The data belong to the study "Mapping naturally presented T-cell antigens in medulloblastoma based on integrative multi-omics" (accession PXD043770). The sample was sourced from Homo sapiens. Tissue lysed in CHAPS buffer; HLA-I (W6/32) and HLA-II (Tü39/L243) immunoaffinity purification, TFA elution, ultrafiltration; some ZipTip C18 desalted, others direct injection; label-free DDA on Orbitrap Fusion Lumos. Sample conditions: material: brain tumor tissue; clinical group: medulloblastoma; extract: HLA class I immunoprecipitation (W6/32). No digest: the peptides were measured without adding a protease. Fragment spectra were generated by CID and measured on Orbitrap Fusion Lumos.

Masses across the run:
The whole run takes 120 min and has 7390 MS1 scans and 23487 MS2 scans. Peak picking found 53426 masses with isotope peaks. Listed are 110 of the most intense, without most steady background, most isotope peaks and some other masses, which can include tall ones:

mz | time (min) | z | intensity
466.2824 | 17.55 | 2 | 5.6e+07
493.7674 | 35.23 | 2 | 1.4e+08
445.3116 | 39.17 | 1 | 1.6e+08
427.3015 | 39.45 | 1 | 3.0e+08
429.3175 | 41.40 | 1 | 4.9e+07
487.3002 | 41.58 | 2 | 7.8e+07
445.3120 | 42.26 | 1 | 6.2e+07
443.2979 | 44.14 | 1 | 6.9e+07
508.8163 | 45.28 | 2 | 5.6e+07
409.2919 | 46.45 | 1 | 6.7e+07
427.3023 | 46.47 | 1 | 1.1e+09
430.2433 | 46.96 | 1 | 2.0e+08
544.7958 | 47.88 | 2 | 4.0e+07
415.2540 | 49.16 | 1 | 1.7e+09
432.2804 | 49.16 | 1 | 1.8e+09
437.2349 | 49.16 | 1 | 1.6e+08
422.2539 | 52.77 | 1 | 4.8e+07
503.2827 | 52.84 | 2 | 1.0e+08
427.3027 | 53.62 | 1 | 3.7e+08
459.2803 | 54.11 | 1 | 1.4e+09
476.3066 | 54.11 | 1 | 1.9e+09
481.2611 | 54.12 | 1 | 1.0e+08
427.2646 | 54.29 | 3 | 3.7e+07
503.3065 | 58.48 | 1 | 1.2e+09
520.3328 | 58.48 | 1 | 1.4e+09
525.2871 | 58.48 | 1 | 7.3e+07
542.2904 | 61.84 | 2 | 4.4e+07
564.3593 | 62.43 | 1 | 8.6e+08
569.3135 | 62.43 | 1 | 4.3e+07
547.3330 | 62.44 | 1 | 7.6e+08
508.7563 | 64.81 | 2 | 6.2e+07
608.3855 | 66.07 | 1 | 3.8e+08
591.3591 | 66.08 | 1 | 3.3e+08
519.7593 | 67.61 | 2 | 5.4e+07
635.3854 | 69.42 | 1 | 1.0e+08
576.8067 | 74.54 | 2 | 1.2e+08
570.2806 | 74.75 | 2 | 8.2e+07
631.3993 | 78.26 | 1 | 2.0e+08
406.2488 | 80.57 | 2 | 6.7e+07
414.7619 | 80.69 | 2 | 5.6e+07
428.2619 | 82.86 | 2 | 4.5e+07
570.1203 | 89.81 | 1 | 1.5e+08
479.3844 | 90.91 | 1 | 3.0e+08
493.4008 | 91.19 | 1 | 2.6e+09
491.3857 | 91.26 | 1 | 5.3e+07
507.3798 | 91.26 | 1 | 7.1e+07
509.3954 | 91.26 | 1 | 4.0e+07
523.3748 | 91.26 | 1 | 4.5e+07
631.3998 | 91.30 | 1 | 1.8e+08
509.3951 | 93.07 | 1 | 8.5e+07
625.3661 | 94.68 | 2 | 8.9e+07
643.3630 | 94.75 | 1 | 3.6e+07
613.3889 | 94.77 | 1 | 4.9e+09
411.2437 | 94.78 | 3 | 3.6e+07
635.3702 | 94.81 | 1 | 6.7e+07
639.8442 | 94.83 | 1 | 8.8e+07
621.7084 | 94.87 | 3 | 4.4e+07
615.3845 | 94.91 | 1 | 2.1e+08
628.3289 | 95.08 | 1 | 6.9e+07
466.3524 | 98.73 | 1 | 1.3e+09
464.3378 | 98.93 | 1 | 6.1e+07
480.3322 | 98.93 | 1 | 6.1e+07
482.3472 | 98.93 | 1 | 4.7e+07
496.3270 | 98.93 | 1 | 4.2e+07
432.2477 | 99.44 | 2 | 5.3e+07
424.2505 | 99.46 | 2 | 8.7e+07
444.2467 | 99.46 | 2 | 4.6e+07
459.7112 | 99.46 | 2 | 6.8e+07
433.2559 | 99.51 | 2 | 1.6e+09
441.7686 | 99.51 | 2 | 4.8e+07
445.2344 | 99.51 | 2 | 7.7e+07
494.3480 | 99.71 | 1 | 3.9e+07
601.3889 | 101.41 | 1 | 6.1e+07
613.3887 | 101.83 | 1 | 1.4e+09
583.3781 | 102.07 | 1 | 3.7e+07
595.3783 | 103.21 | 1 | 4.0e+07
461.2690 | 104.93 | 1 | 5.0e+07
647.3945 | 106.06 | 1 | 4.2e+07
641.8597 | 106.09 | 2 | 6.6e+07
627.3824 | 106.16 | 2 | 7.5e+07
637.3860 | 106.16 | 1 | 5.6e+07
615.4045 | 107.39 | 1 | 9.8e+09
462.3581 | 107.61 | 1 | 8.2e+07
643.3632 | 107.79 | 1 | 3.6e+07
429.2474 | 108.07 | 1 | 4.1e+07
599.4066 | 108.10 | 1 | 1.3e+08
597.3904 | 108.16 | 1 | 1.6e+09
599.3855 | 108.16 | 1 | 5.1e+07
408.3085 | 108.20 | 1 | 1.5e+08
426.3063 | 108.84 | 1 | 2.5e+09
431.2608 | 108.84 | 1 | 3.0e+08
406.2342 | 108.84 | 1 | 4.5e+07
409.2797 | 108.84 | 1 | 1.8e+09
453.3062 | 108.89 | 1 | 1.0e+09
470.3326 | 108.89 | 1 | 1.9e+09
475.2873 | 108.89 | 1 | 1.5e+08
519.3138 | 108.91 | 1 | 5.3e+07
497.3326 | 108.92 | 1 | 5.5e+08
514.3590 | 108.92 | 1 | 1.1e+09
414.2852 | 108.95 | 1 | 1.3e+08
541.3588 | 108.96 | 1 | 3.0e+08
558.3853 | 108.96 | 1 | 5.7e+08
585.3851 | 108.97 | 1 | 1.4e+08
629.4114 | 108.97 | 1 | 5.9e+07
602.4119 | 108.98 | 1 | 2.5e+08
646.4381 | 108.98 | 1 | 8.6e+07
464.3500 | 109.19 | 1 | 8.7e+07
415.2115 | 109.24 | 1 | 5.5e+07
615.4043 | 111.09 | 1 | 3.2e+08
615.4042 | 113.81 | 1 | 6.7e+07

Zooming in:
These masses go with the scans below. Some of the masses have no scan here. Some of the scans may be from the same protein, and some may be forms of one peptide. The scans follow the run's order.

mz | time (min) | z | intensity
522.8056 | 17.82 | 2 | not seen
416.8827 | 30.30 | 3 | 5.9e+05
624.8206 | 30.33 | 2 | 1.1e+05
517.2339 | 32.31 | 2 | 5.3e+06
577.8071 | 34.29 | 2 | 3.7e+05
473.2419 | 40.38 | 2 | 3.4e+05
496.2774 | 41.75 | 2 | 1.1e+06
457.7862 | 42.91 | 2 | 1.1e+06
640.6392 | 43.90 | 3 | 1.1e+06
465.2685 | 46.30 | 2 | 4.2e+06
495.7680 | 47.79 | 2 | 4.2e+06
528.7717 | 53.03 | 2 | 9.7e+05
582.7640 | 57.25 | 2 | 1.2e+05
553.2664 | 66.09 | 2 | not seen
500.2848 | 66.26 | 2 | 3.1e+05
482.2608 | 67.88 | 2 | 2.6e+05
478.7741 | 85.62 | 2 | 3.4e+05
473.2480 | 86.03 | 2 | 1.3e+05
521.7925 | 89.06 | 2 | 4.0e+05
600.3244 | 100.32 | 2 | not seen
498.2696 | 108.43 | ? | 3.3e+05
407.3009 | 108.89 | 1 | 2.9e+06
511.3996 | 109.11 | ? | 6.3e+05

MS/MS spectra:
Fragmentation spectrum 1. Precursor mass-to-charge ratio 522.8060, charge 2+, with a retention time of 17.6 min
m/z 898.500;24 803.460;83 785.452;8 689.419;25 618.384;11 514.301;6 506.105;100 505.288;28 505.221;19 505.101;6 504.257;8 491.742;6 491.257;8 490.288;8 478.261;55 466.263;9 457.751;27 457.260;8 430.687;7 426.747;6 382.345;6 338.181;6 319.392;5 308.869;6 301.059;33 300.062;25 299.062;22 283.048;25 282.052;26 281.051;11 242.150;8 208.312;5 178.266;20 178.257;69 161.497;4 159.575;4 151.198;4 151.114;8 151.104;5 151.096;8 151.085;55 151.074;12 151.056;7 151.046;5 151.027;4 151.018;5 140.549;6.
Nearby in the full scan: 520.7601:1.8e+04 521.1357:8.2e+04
Annotated peaks:
b2	242.150
b3-H2O	338.181
y8-H2O^2	457.260
y8-NH3^2	457.751
y8^2	466.263
y4	490.288
y5	618.384
y6	689.419
y7-H2O	785.452
y7	803.460
b8	898.500
ID: IQNAKTLEK, probability 95%
From: Probable E3 ubiquitin-protein ligase DTX3 (DTX3, Q8N9I9)

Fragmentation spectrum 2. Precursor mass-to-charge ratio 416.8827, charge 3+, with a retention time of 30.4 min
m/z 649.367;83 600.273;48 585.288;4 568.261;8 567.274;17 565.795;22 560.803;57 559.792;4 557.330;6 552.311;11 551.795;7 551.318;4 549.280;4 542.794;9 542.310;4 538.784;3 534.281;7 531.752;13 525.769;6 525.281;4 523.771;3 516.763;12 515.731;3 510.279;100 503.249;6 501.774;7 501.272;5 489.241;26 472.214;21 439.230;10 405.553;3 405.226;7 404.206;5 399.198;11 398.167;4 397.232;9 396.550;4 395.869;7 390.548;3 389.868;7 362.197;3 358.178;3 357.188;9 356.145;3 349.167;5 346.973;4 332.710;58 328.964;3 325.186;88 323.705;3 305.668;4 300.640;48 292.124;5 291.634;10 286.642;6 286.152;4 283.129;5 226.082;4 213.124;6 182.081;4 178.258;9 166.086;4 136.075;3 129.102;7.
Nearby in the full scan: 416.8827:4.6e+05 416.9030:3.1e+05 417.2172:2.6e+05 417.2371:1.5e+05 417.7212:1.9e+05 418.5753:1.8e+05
Annotated peaks:
Imm-Y	136.075
y1	182.081
y2	283.129
b2	286.152
b5-H2O^2	291.634
b5-NH3^2	292.124
b5^2	300.640
y5^2	325.186
b6^2	349.167
b3	357.188
y3	439.230
b4	472.214
b9-H2O^2	525.281
b9-NH3^2	525.769
b9^2	534.281
y4	552.311
b5	600.273
y5	649.367
ID: READQPLRTY, probability 99%
From: DDB1- and CUL4-associated factor 1 (DCAF1, Q9Y4B6)

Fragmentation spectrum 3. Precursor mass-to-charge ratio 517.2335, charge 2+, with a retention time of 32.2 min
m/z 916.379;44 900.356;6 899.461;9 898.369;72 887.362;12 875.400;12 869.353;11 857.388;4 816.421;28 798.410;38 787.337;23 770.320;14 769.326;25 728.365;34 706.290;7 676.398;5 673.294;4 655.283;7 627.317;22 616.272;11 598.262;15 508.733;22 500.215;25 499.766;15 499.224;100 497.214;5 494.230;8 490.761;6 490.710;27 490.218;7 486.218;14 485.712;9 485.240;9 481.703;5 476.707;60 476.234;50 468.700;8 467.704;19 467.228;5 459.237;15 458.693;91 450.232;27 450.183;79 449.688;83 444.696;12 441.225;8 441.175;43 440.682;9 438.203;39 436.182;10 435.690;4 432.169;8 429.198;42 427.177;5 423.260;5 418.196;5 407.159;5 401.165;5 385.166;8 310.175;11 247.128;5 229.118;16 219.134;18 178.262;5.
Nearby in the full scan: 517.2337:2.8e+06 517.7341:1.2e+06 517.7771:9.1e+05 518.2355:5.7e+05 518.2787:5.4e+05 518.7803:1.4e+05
Annotated peaks:
y2-H2O	229.118
y2	247.128
b7-H2O^2	385.166
y4-NH3	401.165
y4	418.196
b8-H2O^2	449.688
b8-NH3^2	450.183
b8^2	458.693
b4-H2O	497.214
b5-H2O	598.262
b5	616.272
b6-H2O	655.283
b6	673.294
b7-H2O	769.326
b7	787.337
b8-H2O	898.369
b8	916.379
ID: ETHFTGNEV, probability 99%
From: TM2 domain-containing protein 1 (TM2D1, Q9BX74)

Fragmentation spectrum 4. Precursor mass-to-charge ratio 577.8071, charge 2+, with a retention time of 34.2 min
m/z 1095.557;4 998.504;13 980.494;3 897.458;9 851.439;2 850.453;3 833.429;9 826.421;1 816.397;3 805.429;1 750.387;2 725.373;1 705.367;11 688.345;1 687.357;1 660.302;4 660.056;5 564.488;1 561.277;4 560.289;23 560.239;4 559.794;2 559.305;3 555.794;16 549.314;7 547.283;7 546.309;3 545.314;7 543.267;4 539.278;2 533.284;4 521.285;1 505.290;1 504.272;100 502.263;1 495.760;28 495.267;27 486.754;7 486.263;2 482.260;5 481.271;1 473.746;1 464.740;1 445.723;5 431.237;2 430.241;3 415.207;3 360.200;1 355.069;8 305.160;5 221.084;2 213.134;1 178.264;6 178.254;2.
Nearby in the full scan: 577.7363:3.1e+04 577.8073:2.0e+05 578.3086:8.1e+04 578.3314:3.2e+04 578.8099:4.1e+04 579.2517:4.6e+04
Annotated peaks:
y2-NH3	305.160
b4	430.241
b8-H2O^2	486.263
b8-NH3^2	486.754
b8^2	495.267
y4-NH3	561.277
b6-H2O	687.357
b6-NH3	688.345
b6	705.367
y5	725.373
a7	805.429
b7-NH3	816.397
y6	826.421
b7	833.429
y7	897.458
y8-H2O	980.494
y8	998.504
ID: RTATFQQRF, probability 99%
From: Polymerase delta-interacting protein 3 (POLDIP3, Q9BY77)

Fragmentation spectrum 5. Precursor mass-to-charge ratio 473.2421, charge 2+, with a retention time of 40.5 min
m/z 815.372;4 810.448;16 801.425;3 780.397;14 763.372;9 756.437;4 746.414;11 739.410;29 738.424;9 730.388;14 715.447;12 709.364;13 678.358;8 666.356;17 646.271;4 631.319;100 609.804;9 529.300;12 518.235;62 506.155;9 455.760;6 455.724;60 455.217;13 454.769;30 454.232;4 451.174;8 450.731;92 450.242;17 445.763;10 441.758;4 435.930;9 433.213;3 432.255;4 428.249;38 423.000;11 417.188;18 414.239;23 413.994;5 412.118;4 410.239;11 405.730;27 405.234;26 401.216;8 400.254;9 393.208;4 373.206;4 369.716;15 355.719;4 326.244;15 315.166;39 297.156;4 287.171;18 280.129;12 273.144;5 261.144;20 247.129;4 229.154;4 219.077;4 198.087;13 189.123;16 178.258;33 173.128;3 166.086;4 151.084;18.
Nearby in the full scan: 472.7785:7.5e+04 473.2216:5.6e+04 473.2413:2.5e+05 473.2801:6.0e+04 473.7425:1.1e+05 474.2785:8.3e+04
Annotated peaks:
y1	166.086
b3-H2O	198.087
y2	280.129
a4	287.171
b4-H2O	297.156
b4	315.166
a5	400.254
y7^2	401.216
b5-H2O	410.239
y3	417.188
b5	428.249
y4	518.235
b6	529.300
y5	631.319
b7	666.356
y6	730.388
b8-NH3	763.372
b8	780.397
y7	801.425
ID: GSAVITHNF, probability 99%
From: Aquaporin-1 (AQP1, P29972)

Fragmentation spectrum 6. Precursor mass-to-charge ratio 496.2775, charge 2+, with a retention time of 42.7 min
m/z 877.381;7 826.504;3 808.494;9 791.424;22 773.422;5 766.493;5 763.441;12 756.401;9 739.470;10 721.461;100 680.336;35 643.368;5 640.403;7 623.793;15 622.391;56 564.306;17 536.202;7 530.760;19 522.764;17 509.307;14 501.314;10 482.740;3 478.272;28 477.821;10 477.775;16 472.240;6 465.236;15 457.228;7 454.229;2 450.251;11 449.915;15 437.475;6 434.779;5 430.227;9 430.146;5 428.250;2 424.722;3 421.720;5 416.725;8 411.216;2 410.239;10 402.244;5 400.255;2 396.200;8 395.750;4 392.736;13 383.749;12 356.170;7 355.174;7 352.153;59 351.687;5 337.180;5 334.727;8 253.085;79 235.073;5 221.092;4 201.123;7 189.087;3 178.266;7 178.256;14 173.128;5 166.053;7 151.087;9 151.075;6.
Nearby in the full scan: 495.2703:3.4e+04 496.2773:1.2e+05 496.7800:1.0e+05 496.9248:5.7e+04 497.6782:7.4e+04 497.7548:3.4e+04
Annotated peaks:
y1	166.053
y2-CH4SO	189.087
a2	201.123
y2-H2O	235.073
y2	253.085
y3	352.153
a4	400.255
b4-H2O	410.239
b4	428.250
y4	465.236
b5-H2O	509.307
y5	564.306
b6-H2O	622.391
b6	640.403
b7-H2O	721.461
b7	739.470
y7	763.441
b8-H2O	808.494
b8	826.504
ID: EVAKVIVSM[Oxidation], probability 99%
From: A-kinase anchor protein 9 (AKAP9, Q99996)

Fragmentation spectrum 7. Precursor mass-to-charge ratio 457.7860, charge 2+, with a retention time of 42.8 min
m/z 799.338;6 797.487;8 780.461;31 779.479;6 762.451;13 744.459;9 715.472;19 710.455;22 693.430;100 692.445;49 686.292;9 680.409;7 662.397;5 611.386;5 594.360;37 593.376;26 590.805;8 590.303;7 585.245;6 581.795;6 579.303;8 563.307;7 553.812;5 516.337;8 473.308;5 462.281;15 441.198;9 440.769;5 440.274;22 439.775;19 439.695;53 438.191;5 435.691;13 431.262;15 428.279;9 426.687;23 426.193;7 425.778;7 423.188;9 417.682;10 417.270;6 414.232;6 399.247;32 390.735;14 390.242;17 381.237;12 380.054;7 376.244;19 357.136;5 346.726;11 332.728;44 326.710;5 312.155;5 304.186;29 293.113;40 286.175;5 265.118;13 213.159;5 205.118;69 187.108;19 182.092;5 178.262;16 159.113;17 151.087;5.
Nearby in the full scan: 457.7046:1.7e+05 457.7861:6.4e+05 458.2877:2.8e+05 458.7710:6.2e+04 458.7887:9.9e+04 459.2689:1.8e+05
Annotated peaks:
b2-H2O	182.092
y2-H2O	187.108
y2	205.118
internal VI	213.159
y3-H2O	286.175
y3	304.186
b7-H2O^2	346.726
b8-H2O^2	390.242
b8-NH3^2	390.735
b8^2	399.247
y4	417.270
y5	516.337
b6-H2O	593.376
b6-NH3	594.360
b6	611.386
b7-H2O	692.445
b7-NH3	693.430
b7	710.455
y7	715.472
b8-H2O	779.479
b8-NH3	780.461
b8	797.487
ID: QAAKVIVSV, probability 99%
From: Retinoic acid-induced protein 2 (RAI2, Q9Y5P3)

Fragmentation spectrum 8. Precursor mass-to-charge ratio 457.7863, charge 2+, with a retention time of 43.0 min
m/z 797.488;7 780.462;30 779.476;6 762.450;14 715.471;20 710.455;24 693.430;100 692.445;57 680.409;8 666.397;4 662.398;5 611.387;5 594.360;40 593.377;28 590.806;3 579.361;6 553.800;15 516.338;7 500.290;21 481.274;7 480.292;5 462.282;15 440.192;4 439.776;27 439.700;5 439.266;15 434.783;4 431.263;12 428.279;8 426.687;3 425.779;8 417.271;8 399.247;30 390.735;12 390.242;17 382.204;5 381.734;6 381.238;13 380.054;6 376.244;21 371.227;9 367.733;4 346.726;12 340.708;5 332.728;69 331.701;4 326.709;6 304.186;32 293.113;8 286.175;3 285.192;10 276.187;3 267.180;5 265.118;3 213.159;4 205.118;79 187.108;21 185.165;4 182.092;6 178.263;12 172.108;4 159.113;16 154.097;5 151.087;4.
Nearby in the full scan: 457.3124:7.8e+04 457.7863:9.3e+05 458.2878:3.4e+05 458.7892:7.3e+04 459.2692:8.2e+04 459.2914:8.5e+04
The same precursor as scan 7 and at about the same time. Shared peaks include that scan's b7, b8, b8^2, y2, y3, y4, y5 and y7.
Annotated peaks:
a2	172.108
b2-H2O	182.092
internal VI-CO	185.165
y2-H2O	187.108
y2	205.118
internal VI	213.159
y3-H2O	286.175
y3	304.186
b7-H2O^2	346.726
b4-NH3	382.204
b8-H2O^2	390.242
b8-NH3^2	390.735
b8^2	399.247
y4	417.271
b5-H2O	480.292
b5-NH3	481.274
y5	516.338
b6-H2O	593.377
b6-NH3	594.360
b6	611.387
b7-H2O	692.445
b7-NH3	693.430
b7	710.455
y7	715.471
b8-H2O	779.476
b8-NH3	780.462
b8	797.488
ID: QAAKVIVSV, probability 99%
From: Retinoic acid-induced protein 2 (RAI2, Q9Y5P3)

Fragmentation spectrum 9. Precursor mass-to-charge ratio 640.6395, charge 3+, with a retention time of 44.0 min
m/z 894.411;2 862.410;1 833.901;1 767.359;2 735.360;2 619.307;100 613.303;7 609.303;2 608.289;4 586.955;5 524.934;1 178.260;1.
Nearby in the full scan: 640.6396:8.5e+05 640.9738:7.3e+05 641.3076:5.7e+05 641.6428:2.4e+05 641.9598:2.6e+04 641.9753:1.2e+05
Annotated peaks: nothing assigned
ID: no peptide assigned

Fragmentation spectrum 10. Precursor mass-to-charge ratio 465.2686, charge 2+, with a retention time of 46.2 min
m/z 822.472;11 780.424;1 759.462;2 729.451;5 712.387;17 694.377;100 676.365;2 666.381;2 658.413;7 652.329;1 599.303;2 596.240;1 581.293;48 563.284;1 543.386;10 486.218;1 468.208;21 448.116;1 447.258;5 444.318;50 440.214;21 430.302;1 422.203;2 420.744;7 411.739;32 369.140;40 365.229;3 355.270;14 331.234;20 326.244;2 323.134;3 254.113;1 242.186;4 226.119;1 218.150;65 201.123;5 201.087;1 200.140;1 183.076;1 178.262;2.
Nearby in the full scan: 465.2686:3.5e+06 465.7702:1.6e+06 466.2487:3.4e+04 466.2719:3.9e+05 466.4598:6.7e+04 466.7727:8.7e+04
Annotated peaks:
b2-H2O	183.076
y2-H2O	200.140
b2	201.087
y2-NH3	201.123
y2	218.150
internal IK	242.186
b3-H2O	254.113
internal VLI	326.244
y3	331.234
internal LIK	355.270
y7^2	365.229
b4-H2O	369.140
b8-H2O^2	411.739
b8^2	420.744
y4	444.318
b5-H2O	468.208
b5	486.218
y5	543.386
b6-H2O	581.293
b6	599.303
y6	658.413
b7-H2O	694.377
b7	712.387
y7	729.451
b8-H2O	822.472
ID: EAADVLIKA, probability 99%
From: E3 ubiquitin-protein ligase HUWE1 (HUWE1, Q7Z6Z7)

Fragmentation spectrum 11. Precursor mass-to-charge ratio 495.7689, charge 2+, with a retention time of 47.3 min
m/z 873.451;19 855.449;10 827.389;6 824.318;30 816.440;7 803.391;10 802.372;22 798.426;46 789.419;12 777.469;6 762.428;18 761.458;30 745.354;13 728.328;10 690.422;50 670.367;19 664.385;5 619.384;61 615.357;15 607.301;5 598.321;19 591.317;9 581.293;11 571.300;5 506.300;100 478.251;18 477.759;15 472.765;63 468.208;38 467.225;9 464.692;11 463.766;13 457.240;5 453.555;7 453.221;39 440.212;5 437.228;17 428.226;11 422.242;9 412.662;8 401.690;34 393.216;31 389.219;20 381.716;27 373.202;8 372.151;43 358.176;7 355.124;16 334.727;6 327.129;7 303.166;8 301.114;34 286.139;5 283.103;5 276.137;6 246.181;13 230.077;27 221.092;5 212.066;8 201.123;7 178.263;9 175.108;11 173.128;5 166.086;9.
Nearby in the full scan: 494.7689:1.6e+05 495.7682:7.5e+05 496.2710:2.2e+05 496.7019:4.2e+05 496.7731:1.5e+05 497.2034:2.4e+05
Annotated peaks:
b2-H2O	212.066
b2	230.077
y2	246.181
internal M[Oxidation]K	276.137
b3-H2O	283.103
b3	301.114
b4-NH3	355.124
b4	372.151
internal IM[Oxidation]K	389.219
y3	393.216
b8-H2O^2	428.226
b8^2	437.228
precursor-CH4SO^2	463.766
b5-H2O	467.225
b5-NH3	468.208
y4	506.300
b6-NH3	581.293
b6	598.321
y5	619.384
y6	690.422
b7-NH3	728.328
b7	745.354
y7	761.458
b8	873.451
ID: DNAAIIM[Oxidation]KV, probability 99%
From: Glia maturation factor gamma (GMFG, O60234)
Probable second peptide in the scan: EVFGRVQGV/2 at m/z 495.77, with y2 175.108, y3 303.166, y6 615.357, y7 762.428, b7 816.440

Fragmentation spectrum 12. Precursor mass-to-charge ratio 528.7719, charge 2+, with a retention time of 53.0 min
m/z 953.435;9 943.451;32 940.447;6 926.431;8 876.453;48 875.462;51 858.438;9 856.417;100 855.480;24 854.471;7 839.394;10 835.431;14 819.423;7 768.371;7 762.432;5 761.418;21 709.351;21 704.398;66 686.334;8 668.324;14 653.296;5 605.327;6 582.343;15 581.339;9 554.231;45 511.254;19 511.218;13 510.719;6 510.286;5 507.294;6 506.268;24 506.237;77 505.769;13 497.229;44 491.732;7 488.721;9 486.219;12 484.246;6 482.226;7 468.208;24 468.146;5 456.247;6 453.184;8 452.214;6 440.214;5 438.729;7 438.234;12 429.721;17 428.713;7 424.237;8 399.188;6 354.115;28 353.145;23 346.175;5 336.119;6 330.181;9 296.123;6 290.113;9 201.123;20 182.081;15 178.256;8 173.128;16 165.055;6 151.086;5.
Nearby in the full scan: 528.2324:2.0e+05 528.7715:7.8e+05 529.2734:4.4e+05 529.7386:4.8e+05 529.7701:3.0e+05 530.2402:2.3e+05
Annotated peaks:
a2	173.128
y1	182.081
b2	201.123
y2	296.123
b3-H2O	330.181
y3-NH3	336.119
y6-H2O^2	346.175
y3	353.145
y7^2	428.713
b8-NH3^2	429.721
b8^2	438.234
y4	452.214
b5	605.327
b6	704.398
y6	709.351
b7	761.418
y7-NH3	839.394
y7	856.417
b8-NH3	858.438
b8	875.462
y8-NH3	926.431
y8	943.451
ID: ISFKEVGNY, probability 99%
From: Unconventional myosin-Ie (MYO1E, Q12965)

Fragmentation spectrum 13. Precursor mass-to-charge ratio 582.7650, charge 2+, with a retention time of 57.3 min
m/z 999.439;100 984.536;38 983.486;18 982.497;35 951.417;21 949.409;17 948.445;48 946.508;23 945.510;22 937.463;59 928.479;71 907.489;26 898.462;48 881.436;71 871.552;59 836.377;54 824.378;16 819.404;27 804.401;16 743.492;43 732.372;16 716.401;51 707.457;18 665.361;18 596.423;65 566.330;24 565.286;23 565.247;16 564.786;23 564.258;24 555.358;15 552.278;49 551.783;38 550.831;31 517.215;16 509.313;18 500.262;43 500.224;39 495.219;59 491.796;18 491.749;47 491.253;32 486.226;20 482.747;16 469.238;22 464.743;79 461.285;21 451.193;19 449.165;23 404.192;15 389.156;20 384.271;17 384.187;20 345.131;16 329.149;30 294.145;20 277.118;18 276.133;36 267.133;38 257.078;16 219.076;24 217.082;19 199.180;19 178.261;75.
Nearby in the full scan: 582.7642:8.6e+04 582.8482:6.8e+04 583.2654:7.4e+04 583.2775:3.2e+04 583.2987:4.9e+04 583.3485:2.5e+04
Annotated peaks:
b2	217.082
y2	329.149
b8^2	500.224
y5	732.372
y6	819.404
b7	836.377
y7	948.445
b8	999.439
ID: SEESFKQYF, probability 99%
From: Nucleoredoxin (NXN, Q6DKJ4)
Probable second peptide in the scan: RVKLVFQQF/2 at m/z 582.85, with y2 294.145, b3 384.271, b5 596.423, b6 743.492, b7 871.552

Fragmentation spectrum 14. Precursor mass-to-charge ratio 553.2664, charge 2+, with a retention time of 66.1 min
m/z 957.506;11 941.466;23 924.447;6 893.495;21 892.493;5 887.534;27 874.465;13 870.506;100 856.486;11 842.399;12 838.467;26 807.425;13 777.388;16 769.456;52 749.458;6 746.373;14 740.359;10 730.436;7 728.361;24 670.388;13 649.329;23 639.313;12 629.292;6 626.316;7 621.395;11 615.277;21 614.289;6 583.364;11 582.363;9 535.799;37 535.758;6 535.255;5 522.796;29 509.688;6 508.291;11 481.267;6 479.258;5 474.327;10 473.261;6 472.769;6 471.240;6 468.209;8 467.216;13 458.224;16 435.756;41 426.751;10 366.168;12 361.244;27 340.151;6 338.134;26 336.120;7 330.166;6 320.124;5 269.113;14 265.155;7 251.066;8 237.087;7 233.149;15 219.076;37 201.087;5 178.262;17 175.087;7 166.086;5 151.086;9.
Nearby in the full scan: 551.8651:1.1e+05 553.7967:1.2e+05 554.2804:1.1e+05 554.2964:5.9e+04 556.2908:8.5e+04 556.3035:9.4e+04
Annotated peaks:
y3	366.168
y4	467.216
y5	614.289
b5	639.313
b6	740.359
y8-H2O	924.447
ID: YTVQFTTM[Oxidation]V, probability 90%
From: E3 ubiquitin-protein ligase HUWE1 (HUWE1, Q7Z6Z7)

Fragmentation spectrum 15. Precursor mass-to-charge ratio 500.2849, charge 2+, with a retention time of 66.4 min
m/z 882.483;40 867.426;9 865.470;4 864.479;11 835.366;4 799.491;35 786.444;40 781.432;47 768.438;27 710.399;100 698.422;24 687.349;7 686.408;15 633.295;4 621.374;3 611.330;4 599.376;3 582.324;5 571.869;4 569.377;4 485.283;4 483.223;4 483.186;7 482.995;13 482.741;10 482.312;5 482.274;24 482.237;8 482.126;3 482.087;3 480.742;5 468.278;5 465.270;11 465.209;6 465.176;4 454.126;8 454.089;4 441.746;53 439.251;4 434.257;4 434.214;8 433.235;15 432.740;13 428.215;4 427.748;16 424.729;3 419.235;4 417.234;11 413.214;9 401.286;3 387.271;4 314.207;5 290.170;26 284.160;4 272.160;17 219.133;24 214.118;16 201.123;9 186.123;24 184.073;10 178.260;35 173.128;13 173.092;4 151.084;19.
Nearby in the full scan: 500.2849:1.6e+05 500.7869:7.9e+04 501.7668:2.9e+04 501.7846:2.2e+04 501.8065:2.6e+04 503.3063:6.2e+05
Annotated peaks:
internal AT	173.092
a2	186.123
y2-H2O	201.123
b2	214.118
y2	219.133
y3-H2O	272.160
y3	290.170
b8-H2O^2	432.740
b8-NH3^2	433.235
y8-H2O^2	434.257
b8^2	441.746
b5	611.330
y6-H2O	621.374
b6	710.399
y7-H2O	768.438
b7	781.432
y7	786.444
b8-H2O	864.479
b8	882.483
ID: NVFHLVATV, probability 99%
From: Probable RNA polymerase II nuclear localization protein SLC7A6OS (SLC7A6OS, Q96CW6)

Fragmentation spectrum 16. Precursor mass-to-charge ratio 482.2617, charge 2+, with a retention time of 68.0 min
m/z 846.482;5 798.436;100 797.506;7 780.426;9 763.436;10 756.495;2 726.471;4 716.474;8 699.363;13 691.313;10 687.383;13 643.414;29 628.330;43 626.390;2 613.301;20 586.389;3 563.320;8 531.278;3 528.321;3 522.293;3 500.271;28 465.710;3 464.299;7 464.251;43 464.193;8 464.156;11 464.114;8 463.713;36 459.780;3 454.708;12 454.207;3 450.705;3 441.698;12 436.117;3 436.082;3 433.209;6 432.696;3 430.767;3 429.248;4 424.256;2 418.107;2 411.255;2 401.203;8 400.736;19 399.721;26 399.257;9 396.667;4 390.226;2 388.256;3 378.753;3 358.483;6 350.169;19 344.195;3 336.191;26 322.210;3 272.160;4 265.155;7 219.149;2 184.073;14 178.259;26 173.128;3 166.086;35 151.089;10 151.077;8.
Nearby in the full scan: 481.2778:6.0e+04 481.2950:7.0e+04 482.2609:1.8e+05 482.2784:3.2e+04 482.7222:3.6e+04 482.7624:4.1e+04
Annotated peaks:
y1	166.086
a2	173.128
y2	265.155
b3	272.160
y3	336.191
b4	401.203
y4	464.251
b5	500.271
y5	563.320
b6	628.330
b7	699.363
b8-H2O	780.426
b8	798.436
ID: ISAEVQAVF, probability 99%
From: Exosome complex component RRP4 (EXOSC2, Q13868)

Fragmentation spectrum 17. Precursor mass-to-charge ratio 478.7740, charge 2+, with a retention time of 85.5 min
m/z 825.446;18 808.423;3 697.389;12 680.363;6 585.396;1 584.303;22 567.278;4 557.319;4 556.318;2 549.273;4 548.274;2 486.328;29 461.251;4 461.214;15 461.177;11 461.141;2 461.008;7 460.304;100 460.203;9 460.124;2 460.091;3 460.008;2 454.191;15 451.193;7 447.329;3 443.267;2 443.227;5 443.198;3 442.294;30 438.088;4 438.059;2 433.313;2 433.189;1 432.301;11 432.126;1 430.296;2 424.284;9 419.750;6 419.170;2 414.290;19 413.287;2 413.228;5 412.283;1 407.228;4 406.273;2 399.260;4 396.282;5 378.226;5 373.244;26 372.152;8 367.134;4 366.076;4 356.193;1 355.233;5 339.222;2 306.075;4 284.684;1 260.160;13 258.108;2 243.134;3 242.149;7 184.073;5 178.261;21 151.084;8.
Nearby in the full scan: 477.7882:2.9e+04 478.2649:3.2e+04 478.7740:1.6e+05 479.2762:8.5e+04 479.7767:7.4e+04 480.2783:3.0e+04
Annotated peaks:
y2-H2O	242.149
y2-NH3	243.134
b3	258.108
y2	260.160
y3-H2O	355.233
internal AANV	356.193
b4	372.152
y3	373.244
b5-NH3	454.191
y4	486.328
b6-NH3	567.278
b6	584.303
y5	585.396
b7-NH3	680.363
b7	697.389
b8-NH3	808.423
b8	825.446
ID: DAANVLLQL, probability 99%
From: E3 ubiquitin-protein ligase HUWE1 (HUWE1, Q7Z6Z7)

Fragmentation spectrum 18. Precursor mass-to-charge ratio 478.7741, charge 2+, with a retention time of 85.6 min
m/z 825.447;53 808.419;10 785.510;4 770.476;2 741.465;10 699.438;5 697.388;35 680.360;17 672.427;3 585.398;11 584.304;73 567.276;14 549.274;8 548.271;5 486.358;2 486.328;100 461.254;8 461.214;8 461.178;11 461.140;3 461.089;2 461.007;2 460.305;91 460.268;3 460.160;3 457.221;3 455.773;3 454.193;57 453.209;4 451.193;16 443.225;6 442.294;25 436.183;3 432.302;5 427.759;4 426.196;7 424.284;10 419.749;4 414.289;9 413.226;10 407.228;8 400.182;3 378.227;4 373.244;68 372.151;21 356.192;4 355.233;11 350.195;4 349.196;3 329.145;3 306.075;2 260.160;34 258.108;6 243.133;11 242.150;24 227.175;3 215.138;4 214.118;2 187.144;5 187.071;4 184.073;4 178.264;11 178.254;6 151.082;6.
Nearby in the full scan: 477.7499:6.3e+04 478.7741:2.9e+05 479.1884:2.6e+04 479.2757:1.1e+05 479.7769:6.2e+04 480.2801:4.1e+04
Same precursor as scan 17 and at about the same time. Recurring here: scan 17's b4, b6, b7, b8, y2, y3, y4 and y5.
Annotated peaks:
b2	187.071
internal NV	214.118
internal LL	227.175
y2-H2O	242.150
y2-NH3	243.133
b3	258.108
y2	260.160
y3-H2O	355.233
internal AANV	356.192
b4	372.151
y3	373.244
b5-H2O	453.209
b5-NH3	454.193
y4	486.328
b6-NH3	567.276
b6	584.304
y5	585.398
b7-NH3	680.360
b7	697.388
y6	699.438
y7	770.476
b8-NH3	808.419
b8	825.447
ID: DAANVLLQL, probability 99%
From: E3 ubiquitin-protein ligase HUWE1 (HUWE1, Q7Z6Z7)

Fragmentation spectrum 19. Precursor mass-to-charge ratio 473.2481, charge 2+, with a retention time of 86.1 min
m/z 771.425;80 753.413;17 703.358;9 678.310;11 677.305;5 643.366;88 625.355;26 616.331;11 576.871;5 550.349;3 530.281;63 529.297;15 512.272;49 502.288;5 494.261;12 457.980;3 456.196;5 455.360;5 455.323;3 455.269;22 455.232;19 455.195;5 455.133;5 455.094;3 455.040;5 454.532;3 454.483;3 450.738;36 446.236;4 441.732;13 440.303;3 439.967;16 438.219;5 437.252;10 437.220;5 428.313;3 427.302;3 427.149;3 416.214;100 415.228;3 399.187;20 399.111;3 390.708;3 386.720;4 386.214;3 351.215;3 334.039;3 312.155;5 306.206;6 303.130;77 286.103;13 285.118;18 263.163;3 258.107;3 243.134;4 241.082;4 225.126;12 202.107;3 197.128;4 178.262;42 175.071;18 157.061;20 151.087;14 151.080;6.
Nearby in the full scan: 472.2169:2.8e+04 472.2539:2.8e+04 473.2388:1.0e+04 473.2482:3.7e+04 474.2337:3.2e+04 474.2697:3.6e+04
Annotated peaks:
b2-H2O	157.061
b2	175.071
b3-H2O	285.118
b3-NH3	286.103
b3	303.130
b4-NH3	399.187
b4	416.214
b5-NH3	512.272
b5	529.297
y5	530.281
y6-H2O	625.355
y6	643.366
y7-H2O	753.413
y7	771.425
ID: SSQLLTPAE, probability 98%
From: BCL-6 corepressor-like protein 1 (BCORL1, Q5H9F3)

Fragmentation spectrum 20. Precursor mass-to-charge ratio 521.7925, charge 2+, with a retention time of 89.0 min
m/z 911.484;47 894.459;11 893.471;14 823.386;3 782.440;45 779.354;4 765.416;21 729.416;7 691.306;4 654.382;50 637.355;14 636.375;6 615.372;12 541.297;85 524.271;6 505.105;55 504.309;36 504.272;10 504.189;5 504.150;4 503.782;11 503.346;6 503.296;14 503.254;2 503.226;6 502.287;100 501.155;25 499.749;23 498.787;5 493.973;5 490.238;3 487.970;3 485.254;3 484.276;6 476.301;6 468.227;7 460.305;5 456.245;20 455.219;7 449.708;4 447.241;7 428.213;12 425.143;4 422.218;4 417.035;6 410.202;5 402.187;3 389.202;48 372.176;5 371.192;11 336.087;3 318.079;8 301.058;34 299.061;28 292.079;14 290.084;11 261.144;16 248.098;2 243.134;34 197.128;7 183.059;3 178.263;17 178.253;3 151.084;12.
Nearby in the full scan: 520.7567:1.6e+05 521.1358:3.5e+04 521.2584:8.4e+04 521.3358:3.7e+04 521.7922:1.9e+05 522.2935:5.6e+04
Annotated peaks:
b2	243.134
y2	261.144
y3-H2O	371.192
y3-NH3	372.176
y3	389.202
b4-H2O	410.202
b4	428.213
y4-H2O	484.276
y4	502.287
b5-NH3	524.271
b5	541.297
y5	615.372
b6-H2O	636.375
b6-NH3	637.355
b6	654.382
y6	729.416
b7-NH3	765.416
b7	782.440
b8-H2O	893.471
b8-NH3	894.459
b8	911.484
ID: EIANILQEL, probability 99%
From: Transcription termination factor 2, mitochondrial (MTERF2, Q49AM1)

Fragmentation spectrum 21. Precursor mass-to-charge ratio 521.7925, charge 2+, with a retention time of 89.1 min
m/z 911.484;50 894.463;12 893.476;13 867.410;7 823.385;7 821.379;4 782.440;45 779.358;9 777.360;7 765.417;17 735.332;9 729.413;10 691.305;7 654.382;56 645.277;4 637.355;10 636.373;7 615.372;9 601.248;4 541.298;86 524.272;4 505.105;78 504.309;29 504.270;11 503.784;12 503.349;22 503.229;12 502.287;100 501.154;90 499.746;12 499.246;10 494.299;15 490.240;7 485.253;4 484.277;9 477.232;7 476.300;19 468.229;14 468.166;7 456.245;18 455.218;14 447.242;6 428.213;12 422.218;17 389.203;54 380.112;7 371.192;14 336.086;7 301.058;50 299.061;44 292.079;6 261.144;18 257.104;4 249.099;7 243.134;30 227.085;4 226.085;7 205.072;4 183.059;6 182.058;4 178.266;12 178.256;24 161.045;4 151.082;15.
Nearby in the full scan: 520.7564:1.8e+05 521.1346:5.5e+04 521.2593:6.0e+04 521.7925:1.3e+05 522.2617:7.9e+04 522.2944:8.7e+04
Same precursor as scan 20 and at about the same time. Shared peaks include scan 20's b6, b7, b8, y2, y3, y4, y5 and y6.
Annotated peaks:
b2	243.134
y2	261.144
y3-H2O	371.192
y3	389.203
b4	428.213
y4-H2O	484.277
y4	502.287
b5-NH3	524.272
b5	541.298
y5	615.372
b6-H2O	636.373
b6-NH3	637.355
b6	654.382
y6	729.413
b7-NH3	765.417
b7	782.440
b8-H2O	893.476
b8-NH3	894.463
b8	911.484
ID: EIANILQEL, probability 98%
From: Transcription termination factor 2, mitochondrial (MTERF2, Q49AM1)

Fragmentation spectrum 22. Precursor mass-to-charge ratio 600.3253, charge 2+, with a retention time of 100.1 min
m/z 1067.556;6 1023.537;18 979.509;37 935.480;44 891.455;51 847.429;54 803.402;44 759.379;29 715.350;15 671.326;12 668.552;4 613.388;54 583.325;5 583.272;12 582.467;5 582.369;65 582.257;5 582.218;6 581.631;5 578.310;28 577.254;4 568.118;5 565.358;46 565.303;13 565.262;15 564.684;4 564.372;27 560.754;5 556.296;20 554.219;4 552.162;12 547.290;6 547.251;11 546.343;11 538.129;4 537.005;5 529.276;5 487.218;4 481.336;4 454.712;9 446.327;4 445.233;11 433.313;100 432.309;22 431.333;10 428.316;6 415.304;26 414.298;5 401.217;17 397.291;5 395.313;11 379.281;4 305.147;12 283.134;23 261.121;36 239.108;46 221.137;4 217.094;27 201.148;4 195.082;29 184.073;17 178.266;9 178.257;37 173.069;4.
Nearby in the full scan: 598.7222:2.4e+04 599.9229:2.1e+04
Annotated peaks: nothing assigned
ID: unidentified

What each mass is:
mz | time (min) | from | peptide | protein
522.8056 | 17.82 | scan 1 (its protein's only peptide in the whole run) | IQNAKTLEK | DTX3 (rests on one peptide)
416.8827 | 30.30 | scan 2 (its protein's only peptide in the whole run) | READQPLRTY | DCAF1 (rests on one peptide)
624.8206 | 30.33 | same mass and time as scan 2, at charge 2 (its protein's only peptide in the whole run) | READQPLRTY | DCAF1 (rests on one peptide)
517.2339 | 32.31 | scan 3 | ETHFTGNEV | TM2D1
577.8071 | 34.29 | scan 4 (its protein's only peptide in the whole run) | RTATFQQRF | POLDIP3 (rests on one peptide)
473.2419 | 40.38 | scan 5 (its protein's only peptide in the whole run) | GSAVITHNF | AQP1 (rests on one peptide)
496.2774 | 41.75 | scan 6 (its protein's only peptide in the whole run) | EVAKVIVSM[Oxidation] | AKAP9 (rests on one peptide)
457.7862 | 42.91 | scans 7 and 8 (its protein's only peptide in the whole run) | QAAKVIVSV | RAI2 (rests on one peptide)
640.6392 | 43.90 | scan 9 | unknown | -
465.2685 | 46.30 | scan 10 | EAADVLIKA | HUWE1
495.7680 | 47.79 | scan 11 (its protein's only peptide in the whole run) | DNAAIIM[Oxidation]KV | GMFG (rests on one peptide)
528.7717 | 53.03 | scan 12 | ISFKEVGNY | MYO1E
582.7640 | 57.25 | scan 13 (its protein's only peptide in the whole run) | SEESFKQYF | NXN (rests on one peptide)
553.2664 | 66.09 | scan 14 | YTVQFTTM[Oxidation]V | HUWE1
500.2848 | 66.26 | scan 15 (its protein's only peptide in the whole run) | NVFHLVATV | SLC7A6OS (rests on one peptide)
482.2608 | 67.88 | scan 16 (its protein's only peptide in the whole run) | ISAEVQAVF | EXOSC2 (rests on one peptide)
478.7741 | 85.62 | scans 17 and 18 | DAANVLLQL | HUWE1
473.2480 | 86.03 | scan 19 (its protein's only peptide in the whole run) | SSQLLTPAE | BCORL1 (rests on one peptide)
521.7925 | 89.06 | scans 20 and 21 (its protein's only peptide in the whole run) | EIANILQEL | MTERF2 (rests on one peptide)
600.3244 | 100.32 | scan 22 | unknown | -
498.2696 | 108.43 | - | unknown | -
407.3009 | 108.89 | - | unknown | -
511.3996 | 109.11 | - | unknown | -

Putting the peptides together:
- Scans 10, 14, 17 and 18: 3 peptides of E3 ubiquitin-protein ligase HUWE1 (HUWE1, Q7Z6Z7). These scans cover residues 1490-1498, 1658-1666 and 3600-3608 of its 4374 residues.